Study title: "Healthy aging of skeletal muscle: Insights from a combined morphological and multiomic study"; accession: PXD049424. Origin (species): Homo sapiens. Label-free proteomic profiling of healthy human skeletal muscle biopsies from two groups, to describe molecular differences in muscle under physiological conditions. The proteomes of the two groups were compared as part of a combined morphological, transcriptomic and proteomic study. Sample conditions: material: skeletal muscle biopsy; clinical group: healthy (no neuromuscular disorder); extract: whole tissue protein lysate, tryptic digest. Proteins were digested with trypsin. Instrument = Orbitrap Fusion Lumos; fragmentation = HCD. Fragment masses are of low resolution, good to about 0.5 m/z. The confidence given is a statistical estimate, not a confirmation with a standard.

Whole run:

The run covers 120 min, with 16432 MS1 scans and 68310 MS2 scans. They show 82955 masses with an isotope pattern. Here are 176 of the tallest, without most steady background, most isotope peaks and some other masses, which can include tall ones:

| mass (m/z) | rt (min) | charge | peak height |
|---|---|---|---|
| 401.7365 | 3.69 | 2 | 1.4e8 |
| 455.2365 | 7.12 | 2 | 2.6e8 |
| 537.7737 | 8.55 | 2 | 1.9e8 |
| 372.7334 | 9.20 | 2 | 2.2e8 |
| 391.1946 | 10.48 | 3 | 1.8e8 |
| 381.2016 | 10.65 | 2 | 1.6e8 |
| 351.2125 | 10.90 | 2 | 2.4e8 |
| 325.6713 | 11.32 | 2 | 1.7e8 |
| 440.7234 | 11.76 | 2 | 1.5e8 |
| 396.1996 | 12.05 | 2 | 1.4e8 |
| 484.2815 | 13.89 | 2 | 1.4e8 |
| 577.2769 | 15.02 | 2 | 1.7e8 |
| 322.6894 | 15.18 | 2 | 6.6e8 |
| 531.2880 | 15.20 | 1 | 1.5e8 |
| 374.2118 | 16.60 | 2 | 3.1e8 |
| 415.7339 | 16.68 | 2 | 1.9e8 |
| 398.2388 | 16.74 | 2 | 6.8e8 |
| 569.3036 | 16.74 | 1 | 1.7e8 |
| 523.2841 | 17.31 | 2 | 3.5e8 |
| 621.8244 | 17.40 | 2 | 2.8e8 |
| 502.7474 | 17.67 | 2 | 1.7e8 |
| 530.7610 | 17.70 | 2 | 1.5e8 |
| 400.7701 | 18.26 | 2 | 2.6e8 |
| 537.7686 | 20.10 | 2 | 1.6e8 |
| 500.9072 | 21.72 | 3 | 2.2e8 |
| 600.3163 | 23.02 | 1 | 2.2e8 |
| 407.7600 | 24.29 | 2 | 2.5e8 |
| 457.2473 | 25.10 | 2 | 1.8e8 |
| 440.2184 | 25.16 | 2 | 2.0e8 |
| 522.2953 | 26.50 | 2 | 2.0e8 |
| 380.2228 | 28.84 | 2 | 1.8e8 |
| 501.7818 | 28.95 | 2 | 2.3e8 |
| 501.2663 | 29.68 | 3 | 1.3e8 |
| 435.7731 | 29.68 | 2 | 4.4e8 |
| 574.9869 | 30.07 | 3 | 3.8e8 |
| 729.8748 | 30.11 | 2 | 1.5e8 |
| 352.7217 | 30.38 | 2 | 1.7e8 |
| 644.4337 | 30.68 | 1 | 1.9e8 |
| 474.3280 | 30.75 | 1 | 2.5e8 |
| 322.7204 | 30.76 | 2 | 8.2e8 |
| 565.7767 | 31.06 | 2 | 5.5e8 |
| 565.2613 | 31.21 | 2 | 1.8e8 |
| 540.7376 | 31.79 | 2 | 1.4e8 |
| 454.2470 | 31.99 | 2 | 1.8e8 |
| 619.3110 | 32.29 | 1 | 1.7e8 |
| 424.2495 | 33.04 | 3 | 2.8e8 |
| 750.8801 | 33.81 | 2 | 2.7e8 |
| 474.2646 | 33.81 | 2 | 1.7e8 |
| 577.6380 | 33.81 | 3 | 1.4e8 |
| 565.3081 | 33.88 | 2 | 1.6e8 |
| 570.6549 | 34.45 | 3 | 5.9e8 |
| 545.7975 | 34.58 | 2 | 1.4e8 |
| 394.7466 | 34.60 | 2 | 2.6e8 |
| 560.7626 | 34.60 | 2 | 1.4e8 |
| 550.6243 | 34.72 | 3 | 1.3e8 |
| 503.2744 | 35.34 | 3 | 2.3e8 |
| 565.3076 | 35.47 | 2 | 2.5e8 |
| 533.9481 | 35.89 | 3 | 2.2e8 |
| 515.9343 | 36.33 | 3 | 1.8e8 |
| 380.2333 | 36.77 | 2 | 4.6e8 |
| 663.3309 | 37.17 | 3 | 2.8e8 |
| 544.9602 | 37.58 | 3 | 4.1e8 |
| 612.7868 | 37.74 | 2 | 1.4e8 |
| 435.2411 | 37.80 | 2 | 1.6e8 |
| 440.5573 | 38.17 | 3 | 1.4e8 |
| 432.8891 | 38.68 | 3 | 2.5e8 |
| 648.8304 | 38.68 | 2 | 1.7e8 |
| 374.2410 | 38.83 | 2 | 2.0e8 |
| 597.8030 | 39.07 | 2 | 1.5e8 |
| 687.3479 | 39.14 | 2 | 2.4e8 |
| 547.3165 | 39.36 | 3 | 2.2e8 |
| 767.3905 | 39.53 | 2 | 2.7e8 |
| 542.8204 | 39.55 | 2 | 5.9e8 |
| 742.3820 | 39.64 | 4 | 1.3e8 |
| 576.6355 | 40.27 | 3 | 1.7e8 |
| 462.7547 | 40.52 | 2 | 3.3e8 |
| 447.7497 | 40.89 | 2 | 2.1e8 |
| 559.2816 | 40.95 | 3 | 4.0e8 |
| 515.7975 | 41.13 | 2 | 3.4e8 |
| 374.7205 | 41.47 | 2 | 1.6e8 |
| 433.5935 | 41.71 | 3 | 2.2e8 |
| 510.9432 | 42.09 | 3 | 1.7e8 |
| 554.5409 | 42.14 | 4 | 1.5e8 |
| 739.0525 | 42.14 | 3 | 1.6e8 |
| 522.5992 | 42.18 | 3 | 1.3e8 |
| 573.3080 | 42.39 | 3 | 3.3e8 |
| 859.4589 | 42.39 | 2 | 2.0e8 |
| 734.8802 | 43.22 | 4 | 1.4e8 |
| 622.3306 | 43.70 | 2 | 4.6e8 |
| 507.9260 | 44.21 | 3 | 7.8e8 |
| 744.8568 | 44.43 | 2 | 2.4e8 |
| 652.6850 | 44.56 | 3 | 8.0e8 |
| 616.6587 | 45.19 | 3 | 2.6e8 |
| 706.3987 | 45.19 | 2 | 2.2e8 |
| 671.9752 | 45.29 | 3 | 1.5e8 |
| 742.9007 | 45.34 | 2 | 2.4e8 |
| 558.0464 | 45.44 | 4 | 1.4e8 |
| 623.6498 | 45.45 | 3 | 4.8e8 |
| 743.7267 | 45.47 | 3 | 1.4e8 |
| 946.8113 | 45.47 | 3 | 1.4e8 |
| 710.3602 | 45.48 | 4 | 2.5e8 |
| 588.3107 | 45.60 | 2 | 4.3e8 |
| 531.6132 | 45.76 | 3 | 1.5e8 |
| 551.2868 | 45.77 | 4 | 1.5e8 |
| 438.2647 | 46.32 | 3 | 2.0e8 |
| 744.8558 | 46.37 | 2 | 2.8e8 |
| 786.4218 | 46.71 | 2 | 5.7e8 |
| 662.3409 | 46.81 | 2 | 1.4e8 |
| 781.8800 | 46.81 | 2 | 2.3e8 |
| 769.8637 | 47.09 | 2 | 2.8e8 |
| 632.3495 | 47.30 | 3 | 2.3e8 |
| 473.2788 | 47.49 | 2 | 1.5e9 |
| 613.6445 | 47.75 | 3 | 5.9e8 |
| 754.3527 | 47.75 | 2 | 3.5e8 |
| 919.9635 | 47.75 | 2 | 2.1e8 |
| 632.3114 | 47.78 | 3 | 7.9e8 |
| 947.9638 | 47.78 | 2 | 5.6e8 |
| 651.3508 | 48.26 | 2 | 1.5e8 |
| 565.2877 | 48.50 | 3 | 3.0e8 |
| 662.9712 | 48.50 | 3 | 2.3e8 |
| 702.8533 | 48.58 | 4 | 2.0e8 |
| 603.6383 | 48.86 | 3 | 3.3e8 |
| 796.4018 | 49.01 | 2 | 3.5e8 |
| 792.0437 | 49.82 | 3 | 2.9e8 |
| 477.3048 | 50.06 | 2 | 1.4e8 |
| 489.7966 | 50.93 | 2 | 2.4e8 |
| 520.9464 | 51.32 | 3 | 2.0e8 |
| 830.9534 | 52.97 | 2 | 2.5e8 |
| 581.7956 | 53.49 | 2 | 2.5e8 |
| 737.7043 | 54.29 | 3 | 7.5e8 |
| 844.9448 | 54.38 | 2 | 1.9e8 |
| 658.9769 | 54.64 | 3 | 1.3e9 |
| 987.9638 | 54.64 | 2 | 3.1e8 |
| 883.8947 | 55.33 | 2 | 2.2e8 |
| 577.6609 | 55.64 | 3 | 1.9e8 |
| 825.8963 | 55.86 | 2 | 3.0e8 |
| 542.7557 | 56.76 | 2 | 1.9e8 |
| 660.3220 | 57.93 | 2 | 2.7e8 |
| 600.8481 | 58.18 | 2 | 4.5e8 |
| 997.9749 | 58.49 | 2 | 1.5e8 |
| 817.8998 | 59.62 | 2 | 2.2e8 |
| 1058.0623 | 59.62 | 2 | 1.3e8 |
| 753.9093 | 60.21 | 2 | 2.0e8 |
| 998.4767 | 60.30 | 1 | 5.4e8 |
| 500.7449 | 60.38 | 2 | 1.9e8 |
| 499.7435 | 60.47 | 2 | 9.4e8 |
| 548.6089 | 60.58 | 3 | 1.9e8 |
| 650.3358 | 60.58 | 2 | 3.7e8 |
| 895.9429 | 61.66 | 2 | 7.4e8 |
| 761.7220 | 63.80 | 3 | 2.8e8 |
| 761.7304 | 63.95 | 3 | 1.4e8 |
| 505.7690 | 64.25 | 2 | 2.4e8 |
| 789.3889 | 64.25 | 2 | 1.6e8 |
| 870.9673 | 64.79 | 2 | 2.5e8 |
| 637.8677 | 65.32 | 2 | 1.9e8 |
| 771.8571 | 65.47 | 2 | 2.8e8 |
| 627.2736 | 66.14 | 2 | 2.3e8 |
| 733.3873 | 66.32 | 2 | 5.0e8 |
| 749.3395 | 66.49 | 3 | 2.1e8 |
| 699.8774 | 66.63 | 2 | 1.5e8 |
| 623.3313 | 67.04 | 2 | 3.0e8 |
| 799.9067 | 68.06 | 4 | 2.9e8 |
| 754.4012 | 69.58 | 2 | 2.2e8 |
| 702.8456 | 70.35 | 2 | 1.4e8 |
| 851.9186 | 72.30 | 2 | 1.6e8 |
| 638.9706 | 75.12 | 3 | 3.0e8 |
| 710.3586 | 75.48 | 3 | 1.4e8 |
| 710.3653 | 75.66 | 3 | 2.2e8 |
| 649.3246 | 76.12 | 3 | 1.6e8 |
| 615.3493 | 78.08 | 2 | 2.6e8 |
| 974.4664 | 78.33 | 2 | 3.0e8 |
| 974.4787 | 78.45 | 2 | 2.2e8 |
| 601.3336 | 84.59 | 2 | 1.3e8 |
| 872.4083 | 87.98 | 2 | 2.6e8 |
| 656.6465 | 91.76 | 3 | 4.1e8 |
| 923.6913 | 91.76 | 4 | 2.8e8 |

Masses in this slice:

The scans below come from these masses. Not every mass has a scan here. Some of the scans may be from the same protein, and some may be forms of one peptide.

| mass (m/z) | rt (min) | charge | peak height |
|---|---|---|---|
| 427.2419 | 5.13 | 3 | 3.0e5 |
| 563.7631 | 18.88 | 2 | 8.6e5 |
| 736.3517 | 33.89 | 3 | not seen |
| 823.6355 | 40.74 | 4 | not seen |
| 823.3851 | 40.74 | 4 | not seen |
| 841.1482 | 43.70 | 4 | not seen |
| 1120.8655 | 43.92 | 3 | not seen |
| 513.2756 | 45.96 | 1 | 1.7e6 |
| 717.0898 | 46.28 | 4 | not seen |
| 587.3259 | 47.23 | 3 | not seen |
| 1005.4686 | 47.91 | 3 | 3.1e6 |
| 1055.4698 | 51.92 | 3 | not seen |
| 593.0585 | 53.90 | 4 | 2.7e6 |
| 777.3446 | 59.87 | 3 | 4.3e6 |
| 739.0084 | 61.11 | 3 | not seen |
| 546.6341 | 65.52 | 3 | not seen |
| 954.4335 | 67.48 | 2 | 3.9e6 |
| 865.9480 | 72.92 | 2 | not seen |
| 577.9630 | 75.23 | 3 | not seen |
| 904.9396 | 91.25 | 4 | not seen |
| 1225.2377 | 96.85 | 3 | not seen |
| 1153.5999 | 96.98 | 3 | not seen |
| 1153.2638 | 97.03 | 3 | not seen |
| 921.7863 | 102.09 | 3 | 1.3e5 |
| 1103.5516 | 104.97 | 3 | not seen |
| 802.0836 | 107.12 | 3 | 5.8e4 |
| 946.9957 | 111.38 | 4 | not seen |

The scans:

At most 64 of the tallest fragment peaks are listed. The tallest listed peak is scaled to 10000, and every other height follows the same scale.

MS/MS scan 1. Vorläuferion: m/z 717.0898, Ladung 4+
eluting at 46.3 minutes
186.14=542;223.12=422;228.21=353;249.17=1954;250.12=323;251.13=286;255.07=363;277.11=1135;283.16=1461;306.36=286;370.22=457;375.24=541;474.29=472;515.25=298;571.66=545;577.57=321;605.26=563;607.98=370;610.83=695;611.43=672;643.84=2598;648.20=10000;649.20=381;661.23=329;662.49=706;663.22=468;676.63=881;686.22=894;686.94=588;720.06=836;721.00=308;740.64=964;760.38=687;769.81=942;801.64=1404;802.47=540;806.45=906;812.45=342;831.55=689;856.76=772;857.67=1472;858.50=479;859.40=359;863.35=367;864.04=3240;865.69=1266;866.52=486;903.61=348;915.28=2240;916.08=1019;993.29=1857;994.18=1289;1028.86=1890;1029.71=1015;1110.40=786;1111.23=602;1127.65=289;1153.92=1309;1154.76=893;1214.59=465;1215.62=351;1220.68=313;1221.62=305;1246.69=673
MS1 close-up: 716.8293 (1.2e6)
Ranked matches:
#1 FEPGQSYAGVVQ(+0.98)YSHSQMQEHVSLR	weak, 55%
#2 FEPGQSYAGVVQYSHSQMQEHVSLR as its M+1 isotope	very weak, 20%
#3 FEPGQSYAGVVQYSHSQMQ(+0.98)EHVSLR	very weak, 10%
#4 FEPGQSYAGVVQYSHSQ(+0.98)MQEHVSLR	very weak, 5%
Ion assignments, assuming the first: 249.17 -> a2, 277.11 -> b2, 306.36 -> y5++, 375.24 -> y3, 474.29 -> y4, 607.98 -> y10++, 611.43 -> y5, 643.84 -> y16+++, 676.63 -> y11++, 720.06 -> y12++, 740.64 -> y6 or y19+++, 769.81 -> y20+++, 801.64 -> y13++, 863.35 -> b8-NH3, 864.04 -> y23+++, 865.69 -> y14++, 915.28 -> y15++, 993.29 -> y17++, 1028.86 -> y18++, 1127.65 -> y9, 1153.92 -> y20++, 1214.59 -> y10, 1215.62 -> y10 13C

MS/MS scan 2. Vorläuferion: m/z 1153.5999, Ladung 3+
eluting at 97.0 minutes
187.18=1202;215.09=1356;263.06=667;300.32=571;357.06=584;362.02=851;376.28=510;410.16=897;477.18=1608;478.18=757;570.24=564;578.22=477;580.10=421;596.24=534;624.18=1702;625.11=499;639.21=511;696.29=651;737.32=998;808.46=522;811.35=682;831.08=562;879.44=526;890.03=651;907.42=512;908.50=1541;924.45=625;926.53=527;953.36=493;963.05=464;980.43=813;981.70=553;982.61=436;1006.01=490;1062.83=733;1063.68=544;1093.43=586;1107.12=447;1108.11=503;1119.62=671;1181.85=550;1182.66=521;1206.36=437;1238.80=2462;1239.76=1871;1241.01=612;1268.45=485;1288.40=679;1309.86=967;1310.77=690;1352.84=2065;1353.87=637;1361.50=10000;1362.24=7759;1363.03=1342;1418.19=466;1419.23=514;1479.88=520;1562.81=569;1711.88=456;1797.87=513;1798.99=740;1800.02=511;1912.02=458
Ranked matches:
#1 DVFDFIPGSDQLNVISCQ[+0.9840]GLAPSQGRPGLSLVK	weak, 45%
#2 DVFDFIPGSDQLNVISCQGLAPSQGRPGLSLVK as its M+1 isotope	very weak, 30%
#3 DVFDFIPGSDQLNVISCQGLAPSQ[+0.9840]GRPGLSLVK	very weak, 10%
#4 DVFDFIPGSDQLN[+0.9840]VISCQGLAPSQGRPGLSLVK	very weak, 5%
The 1 Da shift has two readings: isotope or deamidation.
Ion assignments, assuming the first: 187.18 -> a2, 215.09 -> b2, 362.02 -> b3, 477.18 -> b4, 596.24 -> a5, 624.18 -> b5, 625.11 -> b5 13C, 737.32 -> b6, 908.50 -> y9-H2O or y27+++, 926.53 -> y9, 1006.01 -> y20++, 1093.43 -> b10, 1119.62 -> y22++, 1238.80 -> y12, 1239.76 -> y12 13C, 1241.01 -> y24++, 1309.86 -> y13, 1310.77 -> y13 13C, 1352.84 -> y27-H2O++, 1361.50 -> y27++, 1418.19 -> y28++, 1479.88 -> y15, 1711.88 -> y17, 1798.99 -> y18, 1800.02 -> y18 13C, 1912.02 -> y19

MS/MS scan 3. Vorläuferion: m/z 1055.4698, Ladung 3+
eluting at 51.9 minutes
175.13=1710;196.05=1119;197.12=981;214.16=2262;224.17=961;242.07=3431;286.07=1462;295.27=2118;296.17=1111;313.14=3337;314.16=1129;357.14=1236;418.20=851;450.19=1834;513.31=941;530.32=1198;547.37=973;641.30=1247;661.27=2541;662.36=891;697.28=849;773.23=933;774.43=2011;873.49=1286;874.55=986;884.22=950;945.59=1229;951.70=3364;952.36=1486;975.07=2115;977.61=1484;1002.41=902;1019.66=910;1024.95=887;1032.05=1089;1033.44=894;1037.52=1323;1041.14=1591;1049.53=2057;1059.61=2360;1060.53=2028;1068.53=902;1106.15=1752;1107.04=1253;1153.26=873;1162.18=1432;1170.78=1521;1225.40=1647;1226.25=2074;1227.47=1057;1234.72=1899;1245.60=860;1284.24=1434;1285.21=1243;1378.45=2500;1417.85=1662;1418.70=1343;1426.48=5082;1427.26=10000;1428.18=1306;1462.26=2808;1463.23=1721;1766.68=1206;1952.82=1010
Ranked matches:
#1 [-17.0265]-QLAPGM[+15.9949]VQQMQSVCSDCNGEGEVINEKDR	strong, 85%
Ion assignments: 175.13 -> y1, 418.20 -> y3, 450.19 -> b5, 530.32 -> y9++ or y4-NH3, 547.37 -> y4, 661.27 -> y5, 662.36 -> y5 13C, 774.43 -> y6, 873.49 -> y7, 884.22 -> y16++, 952.36 -> b9, 977.61 -> y18++, 1002.41 -> y8, 1049.53 -> parent-H2O+++, 1059.61 -> y9, 1162.18 -> y21-H2O++, 1245.60 -> y11, 1426.48 -> y26-H2O++ or y26-NH3++

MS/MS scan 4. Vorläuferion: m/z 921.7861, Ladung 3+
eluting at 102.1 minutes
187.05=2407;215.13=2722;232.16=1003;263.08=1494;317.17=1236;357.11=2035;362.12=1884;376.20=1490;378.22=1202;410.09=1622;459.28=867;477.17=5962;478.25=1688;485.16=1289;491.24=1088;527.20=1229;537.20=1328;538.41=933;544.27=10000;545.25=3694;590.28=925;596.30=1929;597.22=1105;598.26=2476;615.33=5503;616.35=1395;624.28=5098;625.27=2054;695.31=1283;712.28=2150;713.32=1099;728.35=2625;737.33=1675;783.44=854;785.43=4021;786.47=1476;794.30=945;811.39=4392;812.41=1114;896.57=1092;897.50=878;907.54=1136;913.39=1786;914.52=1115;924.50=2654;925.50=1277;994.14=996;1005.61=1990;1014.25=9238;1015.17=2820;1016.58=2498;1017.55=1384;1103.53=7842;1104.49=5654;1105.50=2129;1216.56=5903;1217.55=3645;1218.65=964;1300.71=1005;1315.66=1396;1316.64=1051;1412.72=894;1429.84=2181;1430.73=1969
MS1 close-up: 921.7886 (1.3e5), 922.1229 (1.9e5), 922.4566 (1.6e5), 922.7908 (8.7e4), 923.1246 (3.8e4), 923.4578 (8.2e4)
Ranked matches:
#1 DVFDFIPGSDQLNVISCQGLAPSQGR	strong, 90%
Ion assignments: 187.05 -> a2, 215.13 -> b2, 232.16 -> y2, 362.12 -> b3, 459.28 -> b4-H2O, 477.17 -> b4, 478.25 -> b4 13C, 544.27 -> y5, 545.25 -> y5 13C, 596.30 -> a5, 598.26 -> y6-NH3, 615.33 -> y6, 616.35 -> y6 13C, 624.28 -> b5, 625.27 -> b5 13C, 728.35 -> y7, 737.33 -> b6, 785.43 -> y8, 786.47 -> y8 13C, 913.39 -> y9, 914.52 -> y9 13C, 1014.25 -> y20++, 1016.58 -> y10, 1017.55 -> y10 13C, 1103.53 -> y11, 1104.49 -> y11 13C, 1216.56 -> y12, 1217.55 -> y12 13C, 1315.66 -> y13, 1412.72 -> y14-NH3, 1429.84 -> y14, 1430.73 -> y14 13C

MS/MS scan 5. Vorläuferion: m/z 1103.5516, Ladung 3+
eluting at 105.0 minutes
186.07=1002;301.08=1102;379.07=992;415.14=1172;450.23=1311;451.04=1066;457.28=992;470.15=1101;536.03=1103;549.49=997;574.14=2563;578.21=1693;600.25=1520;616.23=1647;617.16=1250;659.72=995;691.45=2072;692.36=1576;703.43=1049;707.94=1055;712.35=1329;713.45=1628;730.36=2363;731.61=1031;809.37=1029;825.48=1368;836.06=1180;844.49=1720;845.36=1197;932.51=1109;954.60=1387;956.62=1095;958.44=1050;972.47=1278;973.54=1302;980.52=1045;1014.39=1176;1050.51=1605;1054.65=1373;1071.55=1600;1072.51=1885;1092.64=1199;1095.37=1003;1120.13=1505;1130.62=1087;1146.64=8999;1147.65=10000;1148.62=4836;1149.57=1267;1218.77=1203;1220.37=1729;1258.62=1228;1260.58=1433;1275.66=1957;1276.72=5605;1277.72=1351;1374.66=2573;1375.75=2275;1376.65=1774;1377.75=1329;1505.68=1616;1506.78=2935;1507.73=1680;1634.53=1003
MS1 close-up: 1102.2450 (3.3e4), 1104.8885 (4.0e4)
Ranked matches:
#1 TATAASNLIEVFVDGQSVMVEPGTTVLQACEK	strong, 90%
Ion assignments: 379.07 -> y3, 450.23 -> y4, 578.21 -> y5, 600.25 -> b7-NH3, 691.45 -> y6, 712.35 -> b8-H2O, 730.36 -> b8, 809.37 -> b16++, 825.48 -> b9-H2O, 972.47 -> b10, 1071.55 -> b11, 1130.62 -> b22++, 1146.64 -> y11, 1218.77 -> b12, 1258.62 -> y12-NH3, 1260.58 -> b25++, 1275.66 -> y12, 1374.66 -> y13, 1375.75 -> y13 13C, 1505.68 -> y14

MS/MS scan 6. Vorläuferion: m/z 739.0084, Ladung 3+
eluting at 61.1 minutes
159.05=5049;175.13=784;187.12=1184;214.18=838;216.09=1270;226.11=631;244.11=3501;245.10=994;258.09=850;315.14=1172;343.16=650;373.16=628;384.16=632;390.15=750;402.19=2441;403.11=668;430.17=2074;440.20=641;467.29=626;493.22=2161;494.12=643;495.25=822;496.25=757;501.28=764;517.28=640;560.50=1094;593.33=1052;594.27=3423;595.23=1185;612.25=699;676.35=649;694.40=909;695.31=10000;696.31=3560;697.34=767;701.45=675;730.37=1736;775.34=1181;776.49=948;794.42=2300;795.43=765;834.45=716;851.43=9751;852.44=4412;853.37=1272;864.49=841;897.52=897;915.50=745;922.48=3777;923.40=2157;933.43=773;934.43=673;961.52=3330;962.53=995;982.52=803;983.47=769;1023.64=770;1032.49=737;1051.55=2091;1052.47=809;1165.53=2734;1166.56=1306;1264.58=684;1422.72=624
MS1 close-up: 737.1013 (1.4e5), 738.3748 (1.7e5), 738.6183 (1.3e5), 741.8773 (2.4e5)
Ranked matches:
#1 DAGWYTVSAVNEAGVTTCNTR	strong, 90%
Ion assignments: 175.13 -> y1, 187.12 -> b2, 216.09 -> a3, 226.11 -> b3-H2O, 244.11 -> b3, 258.09 -> y2-H2O, 373.16 -> y3-NH3, 390.15 -> y3, 402.19 -> a4, 430.17 -> b4, 493.22 -> y4, 494.12 -> y4 13C, 593.33 -> b5, 594.27 -> y5, 595.23 -> y5 13C, 676.35 -> b6-H2O, 694.40 -> b6, 695.31 -> y6, 696.31 -> y6 13C, 775.34 -> b7-H2O, 794.42 -> y7, 795.43 -> y7 13C, 834.45 -> y8-NH3, 851.43 -> y8, 852.44 -> y8 13C, 922.48 -> y9, 923.40 -> y9 13C, 933.43 -> b9-H2O, 961.52 -> b19-H2O++, 1032.49 -> b10-H2O, 1051.55 -> y10, 1052.47 -> y10 13C, 1165.53 -> y11, 1166.56 -> y11 13C, 1264.58 -> y12, 1422.72 -> y14

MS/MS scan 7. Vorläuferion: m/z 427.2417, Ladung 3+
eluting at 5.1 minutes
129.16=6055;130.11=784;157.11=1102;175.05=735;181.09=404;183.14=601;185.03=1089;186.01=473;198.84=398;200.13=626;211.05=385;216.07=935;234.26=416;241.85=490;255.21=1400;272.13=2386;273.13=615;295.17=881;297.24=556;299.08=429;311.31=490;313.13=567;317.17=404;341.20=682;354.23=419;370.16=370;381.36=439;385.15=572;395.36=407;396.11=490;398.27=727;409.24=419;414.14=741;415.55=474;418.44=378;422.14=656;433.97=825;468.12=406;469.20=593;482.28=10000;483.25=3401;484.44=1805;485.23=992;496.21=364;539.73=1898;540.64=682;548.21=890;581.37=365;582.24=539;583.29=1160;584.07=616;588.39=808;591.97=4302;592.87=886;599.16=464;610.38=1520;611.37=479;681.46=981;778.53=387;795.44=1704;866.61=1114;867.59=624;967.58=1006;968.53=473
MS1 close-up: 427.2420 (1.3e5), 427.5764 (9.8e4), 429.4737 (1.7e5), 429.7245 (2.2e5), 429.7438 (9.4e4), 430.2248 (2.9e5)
Ranked matches:
#1 PSQTANAKPIPR	very strong, 99%
Ion assignments: 157.11 -> a2 or y1-H2O, 175.05 -> y1, 185.03 -> b2, 255.21 -> y2-NH3, 272.13 -> y2, 295.17 -> b3-H2O, 313.13 -> b3, 341.20 -> y6++, 385.15 -> y3, 398.27 -> y7++, 414.14 -> b4, 433.97 -> y8++, 482.28 -> y4, 483.25 -> y4 13C, 548.21 -> y10++, 582.24 -> b6-NH3, 583.29 -> y11-NH3++ or y11-H2O++, 591.97 -> y11++, 599.16 -> b6, 610.38 -> y5, 611.37 -> y5 13C, 681.46 -> y6, 795.44 -> y7, 866.61 -> y8, 867.59 -> y8 13C, 967.58 -> y9, 968.53 -> y9 13C

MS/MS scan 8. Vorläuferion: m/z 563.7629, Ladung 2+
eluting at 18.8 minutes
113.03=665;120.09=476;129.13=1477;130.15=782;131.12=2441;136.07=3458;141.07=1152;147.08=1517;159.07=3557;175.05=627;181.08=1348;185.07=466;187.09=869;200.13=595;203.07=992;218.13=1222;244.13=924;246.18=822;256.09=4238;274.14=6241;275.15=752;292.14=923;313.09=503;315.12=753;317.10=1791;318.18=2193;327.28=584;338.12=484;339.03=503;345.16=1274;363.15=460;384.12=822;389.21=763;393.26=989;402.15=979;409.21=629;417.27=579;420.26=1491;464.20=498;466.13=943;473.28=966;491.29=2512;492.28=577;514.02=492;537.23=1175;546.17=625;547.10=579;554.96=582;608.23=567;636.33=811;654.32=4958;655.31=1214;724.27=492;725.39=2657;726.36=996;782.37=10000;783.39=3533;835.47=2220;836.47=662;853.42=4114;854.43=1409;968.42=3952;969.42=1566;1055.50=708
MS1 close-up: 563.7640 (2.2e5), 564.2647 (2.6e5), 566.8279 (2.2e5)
Ranked matches:
#1 ASDAGAYACVAK	strong, 90%
Ion assignments: 129.13 -> y1-H2O, 131.12 -> a2, 136.07 -> Y immonium, 141.07 -> b2-H2O, 147.08 -> y1, 159.07 -> b2, 200.13 -> y2-H2O, 218.13 -> y2, 246.18 -> a3, 256.09 -> b3-H2O, 274.14 -> b3, 317.10 -> a4 or y3, 345.16 -> b4, 363.15 -> y7++, 384.12 -> b5-H2O, 402.15 -> b5, 420.26 -> y4, 473.28 -> b6 or y5-H2O, 491.29 -> y5, 492.28 -> y5 13C, 554.96 -> parent-H2O++, 608.23 -> a7, 636.33 -> b7, 654.32 -> y6, 655.31 -> y6 13C, 725.39 -> y7, 726.36 -> y7 13C, 782.37 -> y8, 783.39 -> y8 13C, 853.42 -> y9, 854.43 -> y9 13C, 968.42 -> y10, 969.42 -> y10 13C, 1055.50 -> y11

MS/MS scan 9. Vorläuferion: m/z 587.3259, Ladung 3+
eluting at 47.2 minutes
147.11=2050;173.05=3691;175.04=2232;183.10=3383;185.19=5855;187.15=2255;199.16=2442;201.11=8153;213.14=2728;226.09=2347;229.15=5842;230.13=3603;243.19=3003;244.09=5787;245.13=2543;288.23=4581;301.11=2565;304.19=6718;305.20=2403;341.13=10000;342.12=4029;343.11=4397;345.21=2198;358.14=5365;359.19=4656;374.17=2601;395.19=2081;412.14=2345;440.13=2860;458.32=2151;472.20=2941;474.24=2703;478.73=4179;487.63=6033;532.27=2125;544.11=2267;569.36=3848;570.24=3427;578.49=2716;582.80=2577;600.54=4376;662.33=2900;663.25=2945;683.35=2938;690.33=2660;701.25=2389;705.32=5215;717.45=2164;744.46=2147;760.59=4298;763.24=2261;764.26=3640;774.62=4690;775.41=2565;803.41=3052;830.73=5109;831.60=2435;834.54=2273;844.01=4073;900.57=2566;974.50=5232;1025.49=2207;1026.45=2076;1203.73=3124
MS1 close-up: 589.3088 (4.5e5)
Ranked matches:
#1 VLDTKWTLLQEQGTK	moderate, 70%
Ion assignments: 147.11 -> y1, 185.19 -> a2, 213.14 -> b2, 690.33 -> y6, 774.62 -> y13++, 803.41 -> y7, 830.73 -> y14++, 1203.73 -> y10

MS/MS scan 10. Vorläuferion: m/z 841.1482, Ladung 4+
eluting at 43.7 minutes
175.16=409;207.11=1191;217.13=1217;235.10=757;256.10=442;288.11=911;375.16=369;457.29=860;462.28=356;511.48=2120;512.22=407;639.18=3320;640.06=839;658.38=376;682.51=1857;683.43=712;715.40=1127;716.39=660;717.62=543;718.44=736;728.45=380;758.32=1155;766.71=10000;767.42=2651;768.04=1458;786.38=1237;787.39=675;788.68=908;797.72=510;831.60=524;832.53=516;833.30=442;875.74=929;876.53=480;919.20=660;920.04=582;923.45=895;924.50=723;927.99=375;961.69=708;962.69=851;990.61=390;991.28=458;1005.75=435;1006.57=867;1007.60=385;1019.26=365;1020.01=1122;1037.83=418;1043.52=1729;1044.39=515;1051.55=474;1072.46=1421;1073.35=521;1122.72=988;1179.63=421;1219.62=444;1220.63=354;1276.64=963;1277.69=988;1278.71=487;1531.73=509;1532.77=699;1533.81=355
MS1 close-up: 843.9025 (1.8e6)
Ranked matches: unassigned

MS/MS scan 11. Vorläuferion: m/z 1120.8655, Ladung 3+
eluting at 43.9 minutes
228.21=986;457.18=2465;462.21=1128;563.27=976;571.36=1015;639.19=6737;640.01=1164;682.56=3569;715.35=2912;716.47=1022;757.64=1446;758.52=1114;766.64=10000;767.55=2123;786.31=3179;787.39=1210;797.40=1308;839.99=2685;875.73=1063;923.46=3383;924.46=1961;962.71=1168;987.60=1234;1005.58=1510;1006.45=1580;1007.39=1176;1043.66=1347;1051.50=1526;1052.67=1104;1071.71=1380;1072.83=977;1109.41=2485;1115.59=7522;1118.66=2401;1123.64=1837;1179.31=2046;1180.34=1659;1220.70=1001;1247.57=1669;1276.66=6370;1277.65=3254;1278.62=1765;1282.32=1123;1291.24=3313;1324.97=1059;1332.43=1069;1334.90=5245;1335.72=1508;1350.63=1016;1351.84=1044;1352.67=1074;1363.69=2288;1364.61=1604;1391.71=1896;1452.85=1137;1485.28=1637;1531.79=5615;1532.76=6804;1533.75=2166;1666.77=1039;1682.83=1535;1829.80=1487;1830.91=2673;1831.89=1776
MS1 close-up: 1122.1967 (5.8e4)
Ranked matches:
#1 FSASSTLSSHITMSSSAFPASPKQHAGSNPGQR	strong, 90%
Ion assignments: 457.18 -> y4, 462.21 -> b5-H2O or y9++, 563.27 -> b6-H2O, 571.36 -> y5, 639.19 -> y12++, 682.56 -> y13++, 715.35 -> y7, 716.47 -> y7 13C, 766.64 -> y15++, 786.31 -> y8, 787.39 -> y8 13C, 797.40 -> b16-H2O++, 839.99 -> y16++, 875.73 -> y17++, 923.46 -> y9, 924.46 -> y9 13C, 962.71 -> y19++, 1005.58 -> b10, 1006.45 -> y20++, 1051.50 -> y10, 1052.67 -> y10 13C, 1071.71 -> y21++, 1118.66 -> b11, 1247.57 -> y24++, 1276.66 -> y12, 1277.65 -> y12 13C, 1350.63 -> b13, 1363.69 -> y13, 1364.61 -> y13 13C, 1452.85 -> b29++, 1531.79 -> y15, 1682.83 -> b17, 1829.80 -> b18

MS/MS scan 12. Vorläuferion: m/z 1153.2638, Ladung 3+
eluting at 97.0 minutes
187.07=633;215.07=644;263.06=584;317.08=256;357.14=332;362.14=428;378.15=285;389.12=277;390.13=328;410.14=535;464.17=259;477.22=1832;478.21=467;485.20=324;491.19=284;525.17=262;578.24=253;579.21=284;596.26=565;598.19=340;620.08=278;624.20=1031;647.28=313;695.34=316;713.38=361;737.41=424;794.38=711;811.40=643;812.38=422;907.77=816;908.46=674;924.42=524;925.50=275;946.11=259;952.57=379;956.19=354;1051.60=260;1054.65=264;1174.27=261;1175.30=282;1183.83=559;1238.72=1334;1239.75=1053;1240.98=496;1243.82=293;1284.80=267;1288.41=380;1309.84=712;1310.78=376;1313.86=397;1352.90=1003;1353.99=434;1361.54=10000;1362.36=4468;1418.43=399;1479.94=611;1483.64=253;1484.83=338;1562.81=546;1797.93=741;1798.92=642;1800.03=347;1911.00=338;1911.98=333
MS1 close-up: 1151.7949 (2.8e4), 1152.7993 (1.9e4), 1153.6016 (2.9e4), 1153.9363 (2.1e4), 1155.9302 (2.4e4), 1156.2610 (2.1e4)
Relative to scan 4, the neutral mass is about 694.43 Da heavier. The peaks in common include scan 4's b2, b3, b4, b5 and b6. Shifted by that mass: scan 4's y5 to 1238.72 (y12 here), y6 to 1309.84 (y13 here), y8 to 1479.94 (y15 here), y11 to 1797.93 (y18 here), y12 to 1911.00 (y19 here).
Ranked matches:
#1 DVFDFIPGSDQLNVISCQGLAPSQGRPGLSLVK	strong, 90%
Ion assignments: 187.07 -> a2, 215.07 -> b2, 362.14 -> b3, 477.22 -> b4, 478.21 -> b4 13C, 596.26 -> a5, 624.20 -> b5, 695.34 -> y7-H2O, 713.38 -> y7, 737.41 -> b6, 907.77 -> y27+++, 956.19 -> y19++, 1054.65 -> y10, 1174.27 -> y23-H2O++, 1238.72 -> y12, 1239.75 -> y12 13C, 1309.84 -> y13, 1310.78 -> y13 13C, 1352.90 -> y27-NH3++, 1361.54 -> y27++, 1479.94 -> y15, 1797.93 -> y18, 1798.92 -> y18 13C, 1911.00 -> y19, 1911.98 -> y19 13C

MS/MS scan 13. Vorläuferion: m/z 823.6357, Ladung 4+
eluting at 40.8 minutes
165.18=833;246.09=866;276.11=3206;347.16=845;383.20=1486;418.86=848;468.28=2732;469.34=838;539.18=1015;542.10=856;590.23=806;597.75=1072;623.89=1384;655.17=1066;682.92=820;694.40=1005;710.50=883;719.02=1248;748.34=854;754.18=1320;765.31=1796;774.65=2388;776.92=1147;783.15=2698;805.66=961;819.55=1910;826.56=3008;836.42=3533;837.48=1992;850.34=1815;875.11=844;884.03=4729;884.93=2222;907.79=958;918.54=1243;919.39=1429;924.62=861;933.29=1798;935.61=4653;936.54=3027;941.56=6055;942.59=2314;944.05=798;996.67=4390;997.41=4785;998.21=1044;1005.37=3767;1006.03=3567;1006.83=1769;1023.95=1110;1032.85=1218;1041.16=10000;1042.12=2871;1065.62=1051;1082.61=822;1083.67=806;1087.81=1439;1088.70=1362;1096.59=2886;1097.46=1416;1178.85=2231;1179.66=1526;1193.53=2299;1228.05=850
Ranked matches:
#1 LLGPQNAAAVFQAQDDSGAQDSQQHNSEHAR as its M+1 isotope	strong, 90%
Ion assignments: 246.09 -> y2, 383.20 -> y3, 694.40 -> b7, 719.02 -> y12++, 748.34 -> b8-NH3, 765.31 -> b8, 826.56 -> y15++, 836.42 -> b9, 837.48 -> b9 13C, 850.34 -> y7, 884.03 -> y16++, 918.54 -> b10-NH3, 935.61 -> b10, 936.54 -> b10 13C, 941.56 -> y17++, 1005.37 -> y18++, 1041.16 -> y19++, 1065.62 -> b11-NH3, 1082.61 -> b11, 1178.85 -> y21++, 1193.53 -> y10, 1228.05 -> y22++

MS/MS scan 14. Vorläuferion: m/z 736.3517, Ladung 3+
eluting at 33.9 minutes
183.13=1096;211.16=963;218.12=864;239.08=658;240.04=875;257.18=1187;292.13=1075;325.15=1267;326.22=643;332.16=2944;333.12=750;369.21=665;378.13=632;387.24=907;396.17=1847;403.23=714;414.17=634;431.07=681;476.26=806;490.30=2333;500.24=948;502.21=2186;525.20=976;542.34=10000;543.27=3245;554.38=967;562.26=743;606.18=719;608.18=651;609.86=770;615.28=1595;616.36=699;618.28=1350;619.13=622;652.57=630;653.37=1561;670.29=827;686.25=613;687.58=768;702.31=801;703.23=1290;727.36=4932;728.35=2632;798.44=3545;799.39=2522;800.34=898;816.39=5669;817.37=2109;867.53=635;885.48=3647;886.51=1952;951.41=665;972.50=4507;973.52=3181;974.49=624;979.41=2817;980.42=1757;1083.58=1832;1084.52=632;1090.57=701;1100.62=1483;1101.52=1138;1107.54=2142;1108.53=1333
Ranked matches:
#1 IPSAMDSNYQQSSAGQPINAK	very strong, 98%
Ion assignments: 183.13 -> a2, 211.16 -> b2, 218.12 -> y2, 332.16 -> y3, 369.21 -> b4, 500.24 -> b5, 542.34 -> y5, 543.27 -> y5 13C, 554.38 -> b10++, 615.28 -> b6, 616.36 -> b6 13C, 618.28 -> b11++, 670.29 -> y6, 702.31 -> b7, 727.36 -> y7, 728.35 -> y7 13C, 798.44 -> y8, 816.39 -> b8, 817.37 -> b8 13C, 867.53 -> y9-H2O, 885.48 -> y9, 886.51 -> y9 13C, 951.41 -> a9, 972.50 -> y10, 973.52 -> y10 13C, 979.41 -> b9, 980.42 -> b9 13C, 1083.58 -> y11-NH3, 1084.52 -> y11-NH3 13C, 1100.62 -> y11, 1101.52 -> y11 13C, 1107.54 -> b10, 1108.53 -> b10 13C

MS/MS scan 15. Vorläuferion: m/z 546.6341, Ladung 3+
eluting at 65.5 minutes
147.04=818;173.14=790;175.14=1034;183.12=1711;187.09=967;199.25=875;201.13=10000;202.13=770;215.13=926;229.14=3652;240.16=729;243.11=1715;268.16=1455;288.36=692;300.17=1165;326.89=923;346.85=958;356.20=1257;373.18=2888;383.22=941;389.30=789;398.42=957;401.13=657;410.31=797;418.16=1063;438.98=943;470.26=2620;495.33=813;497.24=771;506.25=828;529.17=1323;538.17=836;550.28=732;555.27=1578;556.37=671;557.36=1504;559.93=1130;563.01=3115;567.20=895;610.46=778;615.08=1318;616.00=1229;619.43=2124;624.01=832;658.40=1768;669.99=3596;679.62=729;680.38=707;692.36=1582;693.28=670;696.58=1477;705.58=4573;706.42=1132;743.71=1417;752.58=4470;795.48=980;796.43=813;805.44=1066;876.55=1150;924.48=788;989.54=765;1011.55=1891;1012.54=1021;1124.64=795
Ranked matches:
#1 DLATLLSEHTAIPTR	very strong, 99%
Ion assignments: 175.14 -> y1, 187.09 -> y3++, 201.13 -> a2, 229.14 -> b2, 300.17 -> b3, 356.20 -> y3-NH3, 373.18 -> y3 or a4, 383.22 -> b4-H2O, 389.30 -> y7-H2O++, 398.42 -> y7++, 401.13 -> b4, 506.25 -> y9++, 557.36 -> y5, 563.01 -> y10++, 619.43 -> y11++, 658.40 -> y6, 669.99 -> y12++, 696.58 -> y13-H2O++, 705.58 -> y13++, 795.48 -> y7, 924.48 -> y8, 1011.55 -> y9, 1012.54 -> y9 13C, 1124.64 -> y10

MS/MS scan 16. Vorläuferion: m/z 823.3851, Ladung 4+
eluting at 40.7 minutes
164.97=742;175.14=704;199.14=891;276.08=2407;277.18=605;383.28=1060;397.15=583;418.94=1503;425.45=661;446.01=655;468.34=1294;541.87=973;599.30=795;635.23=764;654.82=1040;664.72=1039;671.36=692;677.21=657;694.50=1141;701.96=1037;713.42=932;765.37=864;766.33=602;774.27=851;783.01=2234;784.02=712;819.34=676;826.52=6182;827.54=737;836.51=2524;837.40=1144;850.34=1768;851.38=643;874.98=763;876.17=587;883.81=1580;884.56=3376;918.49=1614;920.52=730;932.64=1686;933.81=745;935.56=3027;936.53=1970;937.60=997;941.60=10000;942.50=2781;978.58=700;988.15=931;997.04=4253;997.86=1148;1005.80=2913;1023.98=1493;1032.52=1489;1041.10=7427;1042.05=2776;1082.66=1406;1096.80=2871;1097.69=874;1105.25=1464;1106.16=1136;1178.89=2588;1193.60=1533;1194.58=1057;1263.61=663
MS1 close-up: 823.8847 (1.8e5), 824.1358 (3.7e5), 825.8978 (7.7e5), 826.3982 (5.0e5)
Ranked matches:
#1 LLGPQNAAAVFQAQDDSGAQDSQQHNSEHAR	very strong, 99%
Ion assignments: 175.14 -> y1, 199.14 -> a2, 383.28 -> y3, 418.94 -> b9++, 468.34 -> b10++, 541.87 -> b11++, 599.30 -> y5, 654.82 -> y11++, 694.50 -> b7 or y19+++, 713.42 -> y6, 765.37 -> b8, 783.01 -> y14++, 826.52 -> y15++, 836.51 -> b9, 837.40 -> b9 13C, 850.34 -> y7, 851.38 -> y7 13C, 874.98 -> y16-H2O++, 932.64 -> y17-H2O++, 935.56 -> b10, 936.53 -> b10 13C, 941.60 -> y17++, 978.58 -> y8, 1005.80 -> y18++, 1041.10 -> y19++, 1082.66 -> b11, 1105.25 -> y20++, 1178.89 -> y21++, 1193.60 -> y10, 1194.58 -> y10 13C, 1263.61 -> y23++

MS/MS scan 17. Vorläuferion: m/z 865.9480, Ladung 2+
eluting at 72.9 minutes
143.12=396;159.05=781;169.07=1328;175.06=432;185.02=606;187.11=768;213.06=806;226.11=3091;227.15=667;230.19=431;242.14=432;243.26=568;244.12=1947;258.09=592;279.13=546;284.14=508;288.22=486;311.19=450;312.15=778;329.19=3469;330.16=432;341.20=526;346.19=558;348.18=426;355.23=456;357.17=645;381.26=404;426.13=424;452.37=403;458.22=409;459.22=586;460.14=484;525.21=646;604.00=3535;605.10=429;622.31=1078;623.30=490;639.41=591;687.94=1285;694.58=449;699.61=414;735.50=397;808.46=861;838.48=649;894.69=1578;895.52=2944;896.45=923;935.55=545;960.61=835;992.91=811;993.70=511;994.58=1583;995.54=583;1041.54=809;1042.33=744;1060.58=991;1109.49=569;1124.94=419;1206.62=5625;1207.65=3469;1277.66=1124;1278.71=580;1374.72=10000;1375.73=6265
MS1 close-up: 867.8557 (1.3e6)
Ranked matches:
#1 VSGLPAPDVSWYLNGR	very strong, 99%
Ion assignments: 169.07 -> b2-H2O, 175.06 -> y1, 187.11 -> b2, 226.11 -> b3-H2O, 244.12 -> b3, 329.19 -> y3-NH3 or a4, 346.19 -> y3, 357.17 -> b4, 459.22 -> y4, 525.21 -> b6, 604.00 -> y10++, 622.31 -> y5 or b7, 639.41 -> y11++, 687.94 -> y12++, 808.46 -> y6, 895.52 -> y7, 896.45 -> y7 13C, 994.58 -> y8, 995.54 -> y8 13C, 1206.62 -> y10, 1207.65 -> y10 13C, 1277.66 -> y11, 1278.71 -> y11 13C, 1374.72 -> y12, 1375.73 -> y12 13C

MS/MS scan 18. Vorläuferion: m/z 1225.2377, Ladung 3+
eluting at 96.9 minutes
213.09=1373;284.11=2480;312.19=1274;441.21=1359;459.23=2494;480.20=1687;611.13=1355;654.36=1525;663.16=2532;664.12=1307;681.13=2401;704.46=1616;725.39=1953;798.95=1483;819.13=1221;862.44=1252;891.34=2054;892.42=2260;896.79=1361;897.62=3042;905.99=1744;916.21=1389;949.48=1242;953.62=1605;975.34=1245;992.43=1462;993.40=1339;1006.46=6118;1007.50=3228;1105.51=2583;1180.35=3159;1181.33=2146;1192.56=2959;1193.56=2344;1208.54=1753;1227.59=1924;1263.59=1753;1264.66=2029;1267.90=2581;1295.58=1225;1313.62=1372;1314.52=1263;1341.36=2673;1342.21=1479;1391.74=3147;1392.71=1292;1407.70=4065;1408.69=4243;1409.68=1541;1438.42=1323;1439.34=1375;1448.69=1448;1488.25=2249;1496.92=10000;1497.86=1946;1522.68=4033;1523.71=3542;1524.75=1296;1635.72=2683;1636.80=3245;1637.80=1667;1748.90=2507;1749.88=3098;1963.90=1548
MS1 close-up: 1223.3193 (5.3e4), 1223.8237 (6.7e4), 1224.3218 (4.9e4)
Ranked matches:
#1 CPDYTCPITFSSPADITILLDGSASVGSHNFDTTK	strong, 90%
Ion assignments: 704.46 -> y14++, 725.39 -> y6, 862.44 -> y7, 949.48 -> y8, 1006.46 -> y9, 1007.50 -> y9 13C, 1105.51 -> y10, 1180.35 -> y23++, 1192.56 -> y11, 1193.56 -> y11 13C, 1263.59 -> y12, 1407.70 -> y14, 1408.69 -> y14 13C, 1522.68 -> y15, 1523.71 -> y15 13C, 1635.72 -> y16, 1636.80 -> y16 13C, 1748.90 -> y17, 1749.88 -> y17 13C

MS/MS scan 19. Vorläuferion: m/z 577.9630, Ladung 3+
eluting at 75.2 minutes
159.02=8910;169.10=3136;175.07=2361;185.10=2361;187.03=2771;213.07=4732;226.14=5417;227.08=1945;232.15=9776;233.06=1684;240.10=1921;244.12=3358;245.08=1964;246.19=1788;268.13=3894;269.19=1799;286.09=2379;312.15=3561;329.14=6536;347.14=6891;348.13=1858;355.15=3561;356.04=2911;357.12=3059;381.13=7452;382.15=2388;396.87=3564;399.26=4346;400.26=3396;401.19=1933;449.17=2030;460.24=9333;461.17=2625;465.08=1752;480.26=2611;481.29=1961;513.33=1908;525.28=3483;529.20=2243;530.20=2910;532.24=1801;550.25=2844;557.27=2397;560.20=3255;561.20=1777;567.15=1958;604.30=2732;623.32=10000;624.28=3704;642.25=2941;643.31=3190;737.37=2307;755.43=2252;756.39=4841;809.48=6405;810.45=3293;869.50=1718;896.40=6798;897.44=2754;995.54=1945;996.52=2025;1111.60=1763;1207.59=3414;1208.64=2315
Relative to scan 17, this peptide measures about 0.99 Da heavier. Recurring here: scan 17's b2, b3, b4, b6 and y1.
Ranked matches:
#1 VSGLPAPDVSWYLN(+0.98)GR	very strong, 98%
Ion assignments: 159.02 -> W immonium, 169.10 -> b2-H2O, 175.07 -> y1, 187.03 -> b2, 226.14 -> b3-H2O, 232.15 -> y2, 244.12 -> b3, 329.14 -> y3-H2O, 347.14 -> y3, 357.12 -> b4, 460.24 -> y4, 461.17 -> y4 13C, 525.28 -> b6, 604.30 -> y10++ or b7-H2O, 623.32 -> y5, 624.28 -> y5 13C, 737.37 -> b8, 809.48 -> y6, 810.45 -> y6 13C, 896.40 -> y7, 897.44 -> y7 13C, 995.54 -> y8, 1207.59 -> y10, 1208.64 -> y10 13C

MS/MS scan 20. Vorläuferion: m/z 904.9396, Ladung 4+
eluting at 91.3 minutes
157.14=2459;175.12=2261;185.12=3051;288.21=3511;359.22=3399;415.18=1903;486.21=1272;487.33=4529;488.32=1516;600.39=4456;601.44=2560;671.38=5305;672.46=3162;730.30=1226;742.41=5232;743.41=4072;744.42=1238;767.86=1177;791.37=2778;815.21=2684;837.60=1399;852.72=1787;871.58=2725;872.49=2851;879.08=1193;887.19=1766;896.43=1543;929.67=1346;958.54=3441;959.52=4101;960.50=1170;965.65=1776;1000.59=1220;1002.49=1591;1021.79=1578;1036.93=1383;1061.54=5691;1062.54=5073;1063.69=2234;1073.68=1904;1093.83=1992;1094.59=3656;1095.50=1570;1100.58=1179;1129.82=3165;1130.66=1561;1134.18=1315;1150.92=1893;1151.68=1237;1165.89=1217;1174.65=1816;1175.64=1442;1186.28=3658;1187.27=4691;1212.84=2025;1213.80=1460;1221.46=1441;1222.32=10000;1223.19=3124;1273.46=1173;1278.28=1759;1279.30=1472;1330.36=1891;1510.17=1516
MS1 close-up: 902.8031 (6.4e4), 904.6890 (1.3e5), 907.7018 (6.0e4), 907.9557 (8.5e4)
Ranked matches:
#1 LADDVDLEQ[+0.9840]VANETHGHVGADLAALCSEAALQAIR	very weak, 30%
#2 LADDVDLEQVAN[+0.9840]ETHGHVGADLAALCSEAALQAIR	very weak, 10%
#3 LADDVDLEQVANETHGHVGADLAALCSEAALQ[+0.9840]AIR	very weak, 10%
The peaks do not settle the modification site.
Ion assignments, assuming the first: 157.14 -> a2 or y1-H2O, 175.12 -> y1, 185.12 -> b2, 288.21 -> y2, 359.22 -> y3, 415.18 -> b4, 487.33 -> y4, 488.32 -> y4 13C, 600.39 -> y5, 671.38 -> y6, 730.30 -> b21+++, 742.41 -> b7 or y7, 767.86 -> b22+++, 815.21 -> b24+++, 871.58 -> y8, 958.54 -> y9, 959.52 -> y28+++ or b28+++, 1000.59 -> b9 or b30-H2O+++, 1036.93 -> b20++, 1061.54 -> y10, 1094.59 -> b21++, 1150.92 -> b22++, 1174.65 -> y11, 1175.64 -> y11 13C, 1186.28 -> b23++, 1222.32 -> b24++, 1330.36 -> b26++

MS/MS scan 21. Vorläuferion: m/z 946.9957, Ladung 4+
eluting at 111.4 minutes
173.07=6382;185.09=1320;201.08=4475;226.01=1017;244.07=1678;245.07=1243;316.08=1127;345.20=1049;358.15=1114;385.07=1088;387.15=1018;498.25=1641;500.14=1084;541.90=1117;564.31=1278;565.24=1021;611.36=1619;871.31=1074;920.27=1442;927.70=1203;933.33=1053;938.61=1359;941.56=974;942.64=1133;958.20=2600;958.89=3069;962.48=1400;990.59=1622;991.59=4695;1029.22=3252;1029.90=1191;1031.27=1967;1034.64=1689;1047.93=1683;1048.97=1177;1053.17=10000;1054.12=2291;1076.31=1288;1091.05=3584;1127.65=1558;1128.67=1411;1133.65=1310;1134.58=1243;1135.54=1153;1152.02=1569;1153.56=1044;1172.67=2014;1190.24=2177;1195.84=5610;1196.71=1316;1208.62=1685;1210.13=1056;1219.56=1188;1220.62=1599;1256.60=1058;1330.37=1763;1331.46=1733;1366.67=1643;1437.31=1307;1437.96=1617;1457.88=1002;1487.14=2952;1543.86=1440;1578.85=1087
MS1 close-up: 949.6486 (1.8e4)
Ranked matches:
#1 SLADELALVDVLEDKLKGEMMDLQHGSLFLQTPK as its M+1 isotope	weak, 60%
#2 SLADELALVDVLEDKLKGEMMDLQ(+0.98)HGSLFLQTPK	very weak, 25%
The 1 Da shift has two readings: isotope or deamidation.
Ion assignments, assuming the first: 173.07 -> a2, 201.08 -> b2, 244.07 -> y2, 345.20 -> y3, 387.15 -> b4, 498.25 -> b5-H2O, 611.36 -> b6-H2O, 933.33 -> y8, 990.59 -> y9, 991.59 -> y26+++, 1029.22 -> y27+++, 1127.65 -> y10, 1128.67 -> y10 13C, 1208.62 -> y21++ or b22++

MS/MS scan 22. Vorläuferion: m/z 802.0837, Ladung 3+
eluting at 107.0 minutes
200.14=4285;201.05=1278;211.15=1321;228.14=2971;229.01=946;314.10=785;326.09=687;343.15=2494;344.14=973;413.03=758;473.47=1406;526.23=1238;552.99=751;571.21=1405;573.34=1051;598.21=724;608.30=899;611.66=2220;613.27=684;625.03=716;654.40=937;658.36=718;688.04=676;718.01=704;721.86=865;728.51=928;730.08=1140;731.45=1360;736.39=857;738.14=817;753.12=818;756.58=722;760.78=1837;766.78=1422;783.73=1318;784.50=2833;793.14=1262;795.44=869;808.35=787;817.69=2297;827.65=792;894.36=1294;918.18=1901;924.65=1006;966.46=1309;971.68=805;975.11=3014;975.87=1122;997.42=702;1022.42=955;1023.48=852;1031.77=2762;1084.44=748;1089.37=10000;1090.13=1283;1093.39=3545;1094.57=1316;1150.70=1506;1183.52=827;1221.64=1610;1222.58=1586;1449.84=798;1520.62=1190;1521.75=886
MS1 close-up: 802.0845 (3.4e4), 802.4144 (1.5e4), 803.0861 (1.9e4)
Ranked matches:
#1 NLDLDSIIAEVKAQYEEIANR	very strong, 99%
Ion assignments: 200.14 -> a2, 211.15 -> b2-NH3, 228.14 -> b2, 326.09 -> b3-NH3, 343.15 -> b3, 473.47 -> y4, 571.21 -> b5, 611.66 -> y10++, 658.36 -> b6, 688.04 -> y18+++, 731.45 -> y6, 760.78 -> y13++, 808.35 -> y14-H2O++, 817.69 -> y14++, 894.36 -> y7, 975.11 -> y17++, 1022.42 -> y8, 1031.77 -> y18++, 1084.44 -> b10, 1089.37 -> y19++, 1093.39 -> y9, 1094.57 -> y9 13C, 1183.52 -> b11, 1221.64 -> y10, 1449.84 -> y12, 1520.62 -> y13, 1521.75 -> y13 13C

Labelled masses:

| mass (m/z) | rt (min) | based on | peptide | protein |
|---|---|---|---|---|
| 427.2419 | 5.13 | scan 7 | PSQTANAKPIPR | MYOT |
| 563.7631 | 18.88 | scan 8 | ASDAGAYACVAK | MYOT |
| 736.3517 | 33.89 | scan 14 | IPSAMDSNYQQSSAGQPINAK | MYOT |
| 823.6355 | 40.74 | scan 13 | LLGPQNAAAVFQAQDDSGAQDSQQHNSEHAR as its M+1 isotope | MYOT |
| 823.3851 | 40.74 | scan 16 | LLGPQNAAAVFQAQDDSGAQDSQQHNSEHAR | MYOT |
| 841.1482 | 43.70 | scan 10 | no label | - |
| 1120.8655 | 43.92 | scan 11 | FSASSTLSSHITMSSSAFPASPKQHAGSNPGQR | MYOT |
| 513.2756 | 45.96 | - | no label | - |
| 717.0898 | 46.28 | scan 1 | FEPGQSYAGVVQ(+0.98)YSHSQMQEHVSLR (modification uncertain) | COL6A1 |
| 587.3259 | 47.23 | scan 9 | VLDTKWTLLQEQGTK (uncertain) | KRT5 (or a close relative), a contaminant, if the peptide is right |
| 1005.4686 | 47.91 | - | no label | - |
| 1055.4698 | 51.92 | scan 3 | [-17.0265]-QLAPGM[+15.9949]VQQMQSVCSDCNGEGEVINEKDR | DNAJA2 |
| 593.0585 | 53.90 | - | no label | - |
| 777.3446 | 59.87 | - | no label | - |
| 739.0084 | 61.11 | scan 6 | DAGWYTVSAVNEAGVTTCNTR | MYOT |
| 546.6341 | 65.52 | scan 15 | DLATLLSEHTAIPTR | PPP1R3A |
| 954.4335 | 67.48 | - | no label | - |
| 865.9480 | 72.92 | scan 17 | VSGLPAPDVSWYLNGR | MYOT |
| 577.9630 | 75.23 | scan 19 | VSGLPAPDVSWYLN(+0.98)GR | MYOT |
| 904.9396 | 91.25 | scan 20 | LADDVDLEQ[+0.9840]VANETHGHVGADLAALCSEAALQAIR (only a guess) | VCP, if the peptide is right |
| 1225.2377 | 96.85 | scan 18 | CPDYTCPITFSSPADITILLDGSASVGSHNFDTTK | COL6A1 |
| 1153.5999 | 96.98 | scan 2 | DVFDFIPGSDQLNVISCQ[+0.9840]GLAPSQGRPGLSLVK (uncertain) | COL6A1 |
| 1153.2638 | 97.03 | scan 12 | DVFDFIPGSDQLNVISCQGLAPSQGRPGLSLVK | COL6A1 |
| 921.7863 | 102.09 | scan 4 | DVFDFIPGSDQLNVISCQGLAPSQGR | COL6A1 |
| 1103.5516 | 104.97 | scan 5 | TATAASNLIEVFVDGQSVMVEPGTTVLQACEK | NDUFS1 |
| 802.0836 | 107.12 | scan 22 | NLDLDSIIAEVKAQYEEIANR | KRT5 (or a close relative), a contaminant |
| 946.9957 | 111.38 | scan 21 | SLADELALVDVLEDKLKGEMMDLQHGSLFLQTPK as its M+1 isotope (uncertain) | LDHB |

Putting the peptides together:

- Scans 1, 2, 4, 12 and 18: 4 peptides of Collagen alpha-1(VI) chain (COL6A1, P12109). These scans cover residues 653-677, 758-790 and 815-849 of its 1028 residues.
- Scans 6, 7, 8, 11, 13, 14, 16, 17 and 19: 7 peptides of Myotilin (MYOT, Q9UBF9). These scans cover residues 52-84, 112-144, 189-219, 273-288, 315-326 and 417-437 of its 498 residues.